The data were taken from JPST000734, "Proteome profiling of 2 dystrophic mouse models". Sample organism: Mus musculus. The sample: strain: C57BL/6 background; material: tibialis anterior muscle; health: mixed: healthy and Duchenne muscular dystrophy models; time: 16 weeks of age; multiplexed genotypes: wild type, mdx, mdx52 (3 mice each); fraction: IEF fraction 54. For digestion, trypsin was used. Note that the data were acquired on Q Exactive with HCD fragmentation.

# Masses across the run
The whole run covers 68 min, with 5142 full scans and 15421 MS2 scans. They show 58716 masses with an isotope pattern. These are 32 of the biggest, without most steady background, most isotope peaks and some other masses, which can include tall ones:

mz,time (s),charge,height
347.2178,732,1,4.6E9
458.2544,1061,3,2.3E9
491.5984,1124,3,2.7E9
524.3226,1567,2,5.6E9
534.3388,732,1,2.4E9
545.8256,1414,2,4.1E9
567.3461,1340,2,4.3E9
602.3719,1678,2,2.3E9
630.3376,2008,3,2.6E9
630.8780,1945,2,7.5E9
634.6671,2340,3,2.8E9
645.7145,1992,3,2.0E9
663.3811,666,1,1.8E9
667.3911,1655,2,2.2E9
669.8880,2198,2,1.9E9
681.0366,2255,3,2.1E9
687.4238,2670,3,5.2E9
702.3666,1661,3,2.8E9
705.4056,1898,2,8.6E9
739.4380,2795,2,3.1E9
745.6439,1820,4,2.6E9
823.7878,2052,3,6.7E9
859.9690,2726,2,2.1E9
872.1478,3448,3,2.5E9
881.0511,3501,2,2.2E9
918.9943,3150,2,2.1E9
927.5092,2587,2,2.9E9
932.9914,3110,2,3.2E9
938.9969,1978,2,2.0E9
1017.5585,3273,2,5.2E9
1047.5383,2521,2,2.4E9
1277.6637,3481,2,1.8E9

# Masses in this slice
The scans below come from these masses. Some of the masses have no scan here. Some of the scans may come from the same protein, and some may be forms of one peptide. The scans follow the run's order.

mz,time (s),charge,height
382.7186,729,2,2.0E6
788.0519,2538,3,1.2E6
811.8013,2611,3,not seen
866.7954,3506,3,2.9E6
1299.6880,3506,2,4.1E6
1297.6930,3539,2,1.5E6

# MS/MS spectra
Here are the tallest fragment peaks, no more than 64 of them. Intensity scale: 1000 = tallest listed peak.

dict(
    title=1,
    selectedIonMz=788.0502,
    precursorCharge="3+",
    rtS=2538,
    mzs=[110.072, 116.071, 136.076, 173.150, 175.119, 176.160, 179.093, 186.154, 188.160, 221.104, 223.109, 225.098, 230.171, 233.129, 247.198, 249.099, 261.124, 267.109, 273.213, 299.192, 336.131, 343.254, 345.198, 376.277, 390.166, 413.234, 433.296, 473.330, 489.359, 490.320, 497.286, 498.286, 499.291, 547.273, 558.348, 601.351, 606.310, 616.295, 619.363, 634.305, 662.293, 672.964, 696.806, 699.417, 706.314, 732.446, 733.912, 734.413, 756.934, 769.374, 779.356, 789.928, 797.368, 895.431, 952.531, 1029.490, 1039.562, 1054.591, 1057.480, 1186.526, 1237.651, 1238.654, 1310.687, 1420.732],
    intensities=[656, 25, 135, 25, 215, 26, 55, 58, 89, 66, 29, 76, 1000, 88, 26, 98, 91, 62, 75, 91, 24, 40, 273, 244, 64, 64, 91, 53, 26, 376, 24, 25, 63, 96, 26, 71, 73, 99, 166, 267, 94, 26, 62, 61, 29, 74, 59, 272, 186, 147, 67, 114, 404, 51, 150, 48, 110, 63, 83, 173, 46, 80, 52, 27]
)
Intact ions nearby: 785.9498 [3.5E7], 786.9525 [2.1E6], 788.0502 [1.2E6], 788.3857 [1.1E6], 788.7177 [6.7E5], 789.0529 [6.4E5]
Interpreted peaks: 376.277 y_1, 433.296 y_2, 490.320 y_3, 619.363 y_4, 732.446 y_5, 952.531 y_7, 1039.562 y_8, 345.198 b_1, 547.273 b_2, 634.305 b_3, 797.368 b_4, 1057.480 b_6, 1186.526 b_7, 662.293 b_8++, 601.351 y_4-H2O, 616.295 b_3-H2O, 779.356 b_4-H2O, 696.806 b_9-H2O++, 606.310 a_3, 769.374 a_4, 1029.490 a_6, 225.098 internal-HS, 233.129 internal-YP-CO, 249.099 internal-EH-H2O, 261.124 internal-YP, 267.109 internal-EH, 390.166 internal-PYE, 110.072 imm. H, 136.076 imm. Y, 230.171 cleaved tag
Assignment: [TMT6plex]-DW[Oxidation]SYPYEHSYGLEGGK[TMT6plex] [0.90]

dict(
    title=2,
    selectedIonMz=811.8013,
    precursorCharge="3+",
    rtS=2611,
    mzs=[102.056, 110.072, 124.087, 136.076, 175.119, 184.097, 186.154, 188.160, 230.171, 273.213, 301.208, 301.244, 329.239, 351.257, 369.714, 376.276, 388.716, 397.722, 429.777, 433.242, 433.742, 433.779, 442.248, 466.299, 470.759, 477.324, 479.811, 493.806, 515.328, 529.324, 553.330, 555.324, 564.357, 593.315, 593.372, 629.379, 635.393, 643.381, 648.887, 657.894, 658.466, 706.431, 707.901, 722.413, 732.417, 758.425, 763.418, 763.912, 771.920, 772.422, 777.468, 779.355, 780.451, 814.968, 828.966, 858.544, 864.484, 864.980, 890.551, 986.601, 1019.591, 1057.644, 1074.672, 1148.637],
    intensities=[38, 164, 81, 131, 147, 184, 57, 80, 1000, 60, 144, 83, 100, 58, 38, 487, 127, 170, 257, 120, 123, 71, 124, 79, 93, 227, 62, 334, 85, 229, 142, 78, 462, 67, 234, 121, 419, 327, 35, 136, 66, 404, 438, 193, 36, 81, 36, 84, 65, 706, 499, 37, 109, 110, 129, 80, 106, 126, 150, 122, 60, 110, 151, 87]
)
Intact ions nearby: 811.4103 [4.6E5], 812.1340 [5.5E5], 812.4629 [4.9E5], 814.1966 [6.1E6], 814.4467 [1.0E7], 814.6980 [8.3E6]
Interpreted peaks: 376.276 y_1, 477.324 y_2, 564.357 y_3, 635.393 y_4, 706.431 y_5, 777.468 y_6, 890.551 y_7, 1019.591 y_8, 1148.637 y_9, 301.208 b_1, 658.466 b_2, 858.544 b_4, 429.777 b_4++, 986.601 b_5, 493.806 b_5++, 1057.644 b_6, 529.324 b_6++, 643.381 b_7++, 707.901 b_8++, 772.422 b_9++, 828.966 b_10++, 864.484 b_11++, 763.418 b_9-H2O++, 763.912 b_9-NH3++, 273.213 a_1, 102.056 imm. E, 230.171 cleaved tag, 864.980 b_11++ 13C
Assignment: [TMT6plex]-AK[TMT6plex]AEQAK[Succinyl]EEIAAASTK[TMT6plex] [0.90]

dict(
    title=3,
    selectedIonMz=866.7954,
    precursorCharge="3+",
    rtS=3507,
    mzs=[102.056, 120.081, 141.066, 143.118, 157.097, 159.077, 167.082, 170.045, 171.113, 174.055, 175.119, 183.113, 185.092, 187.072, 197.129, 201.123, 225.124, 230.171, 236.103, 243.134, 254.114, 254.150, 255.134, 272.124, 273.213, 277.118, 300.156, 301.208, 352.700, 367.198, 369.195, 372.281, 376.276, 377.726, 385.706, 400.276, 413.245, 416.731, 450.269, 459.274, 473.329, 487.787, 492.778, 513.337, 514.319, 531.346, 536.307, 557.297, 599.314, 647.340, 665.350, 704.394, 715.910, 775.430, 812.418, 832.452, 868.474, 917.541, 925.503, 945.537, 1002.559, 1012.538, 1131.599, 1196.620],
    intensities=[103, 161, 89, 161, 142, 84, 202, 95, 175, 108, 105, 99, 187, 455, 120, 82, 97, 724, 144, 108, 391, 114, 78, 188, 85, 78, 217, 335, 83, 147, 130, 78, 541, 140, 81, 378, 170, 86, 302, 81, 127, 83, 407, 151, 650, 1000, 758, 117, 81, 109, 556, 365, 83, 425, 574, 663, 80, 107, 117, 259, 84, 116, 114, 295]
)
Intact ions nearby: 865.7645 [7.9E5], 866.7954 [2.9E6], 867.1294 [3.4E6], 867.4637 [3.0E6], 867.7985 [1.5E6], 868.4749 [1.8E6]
Interpreted peaks: 376.276 y_1, 536.307 y_2, 665.350 y_3, 812.418 y_4, 925.503 y_5, 1012.538 y_6, 1196.620 y_8, 301.208 b_1, 400.276 b_2, 514.319 b_3, 704.394 b_4, 775.430 b_5, 832.452 b_6, 945.537 b_7, 1002.559 b_8, 1131.599 b_9, 647.340 y_3-H2O, 273.213 a_1, 372.281 a_2, 917.541 a_7, 141.066 internal-SA-H2O, 143.118 internal-GI-CO, 157.097 internal-PS-CO, 159.077 internal-SA, 167.082 internal-PS-H2O, 171.113 internal-GI, 183.113 internal-LS-H2O, 185.092 internal-PS, 187.072 internal-GE, 201.123 internal-LS, 225.124 internal-EL-H2O, 243.134 internal-EL, 254.114 internal-PSS-H2O, 272.124 internal-PSS, 277.118 internal-FE, 300.156 internal-IGE, 102.056 imm. E, 120.081 imm. F, 230.171 cleaved tag
Assignment: [TMT6plex]-AVNW[Trp->Kynurenin]AGIGELSAPSSLFEC[Carbamidomethyl]K[TMT6plex] [0.90]

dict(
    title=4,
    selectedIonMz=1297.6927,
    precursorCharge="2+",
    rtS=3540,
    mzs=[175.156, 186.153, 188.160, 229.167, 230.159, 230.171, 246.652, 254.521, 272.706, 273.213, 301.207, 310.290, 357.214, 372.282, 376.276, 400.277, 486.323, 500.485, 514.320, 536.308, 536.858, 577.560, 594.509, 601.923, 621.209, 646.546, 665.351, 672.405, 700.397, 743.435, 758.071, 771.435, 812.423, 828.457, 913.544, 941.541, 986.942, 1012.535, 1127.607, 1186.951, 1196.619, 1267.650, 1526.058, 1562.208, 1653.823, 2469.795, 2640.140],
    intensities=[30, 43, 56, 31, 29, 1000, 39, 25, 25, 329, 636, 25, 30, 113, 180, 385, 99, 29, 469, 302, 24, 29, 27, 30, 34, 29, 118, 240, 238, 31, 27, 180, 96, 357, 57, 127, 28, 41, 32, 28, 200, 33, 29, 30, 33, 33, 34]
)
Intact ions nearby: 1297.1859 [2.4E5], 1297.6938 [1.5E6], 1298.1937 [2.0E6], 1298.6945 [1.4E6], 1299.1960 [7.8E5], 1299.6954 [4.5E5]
Against scan 3, the neutral mass is about 3.99 Da lighter. Recurring here: that scan's b_2, b_3, y_1, y_2, y_3, y_4, y_6 and y_8. Shifted by that mass: scan 3's b_4 to 700.397, b_5 to 771.435, b_6 to 828.457, b_7 to 941.541, b_9 to 1127.607.
Interpreted peaks: 376.276 y_1, 536.308 y_2, 665.351 y_3, 812.423 y_4, 1012.535 y_6, 1196.619 y_8, 1267.650 y_9, 1653.823 y_13, 301.207 b_1, 400.277 b_2, 514.320 b_3, 700.397 b_4, 771.435 b_5, 828.457 b_6, 941.541 b_7, 1127.607 b_9, 273.213 a_1, 372.282 a_2, 486.323 a_3, 672.405 a_4, 913.544 a_7, 230.171 cleaved tag
Assignment: [TMT6plex]-AVNWAGIGELSAPSSLFEC[Carbamidomethyl]K[TMT6plex] [0.99]

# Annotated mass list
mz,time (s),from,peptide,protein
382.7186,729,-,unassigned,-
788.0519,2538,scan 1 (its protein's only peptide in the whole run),[TMT6plex]-DW[Oxidation]SYPYEHSYGLEGGK[TMT6plex],Atl2 (rests on one peptide)
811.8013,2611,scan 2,[TMT6plex]-AK[TMT6plex]AEQAK[Succinyl]EEIAAASTK[TMT6plex],Trdn
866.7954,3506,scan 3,[TMT6plex]-AVNW[Trp->Kynurenin]AGIGELSAPSSLFEC[Carbamidomethyl]K[TMT6plex],Myom3
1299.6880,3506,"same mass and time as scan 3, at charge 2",[TMT6plex]-AVNW[Trp->Kynurenin]AGIGELSAPSSLFEC[Carbamidomethyl]K[TMT6plex],Myom3
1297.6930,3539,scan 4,[TMT6plex]-AVNWAGIGELSAPSSLFEC[Carbamidomethyl]K[TMT6plex],Myom3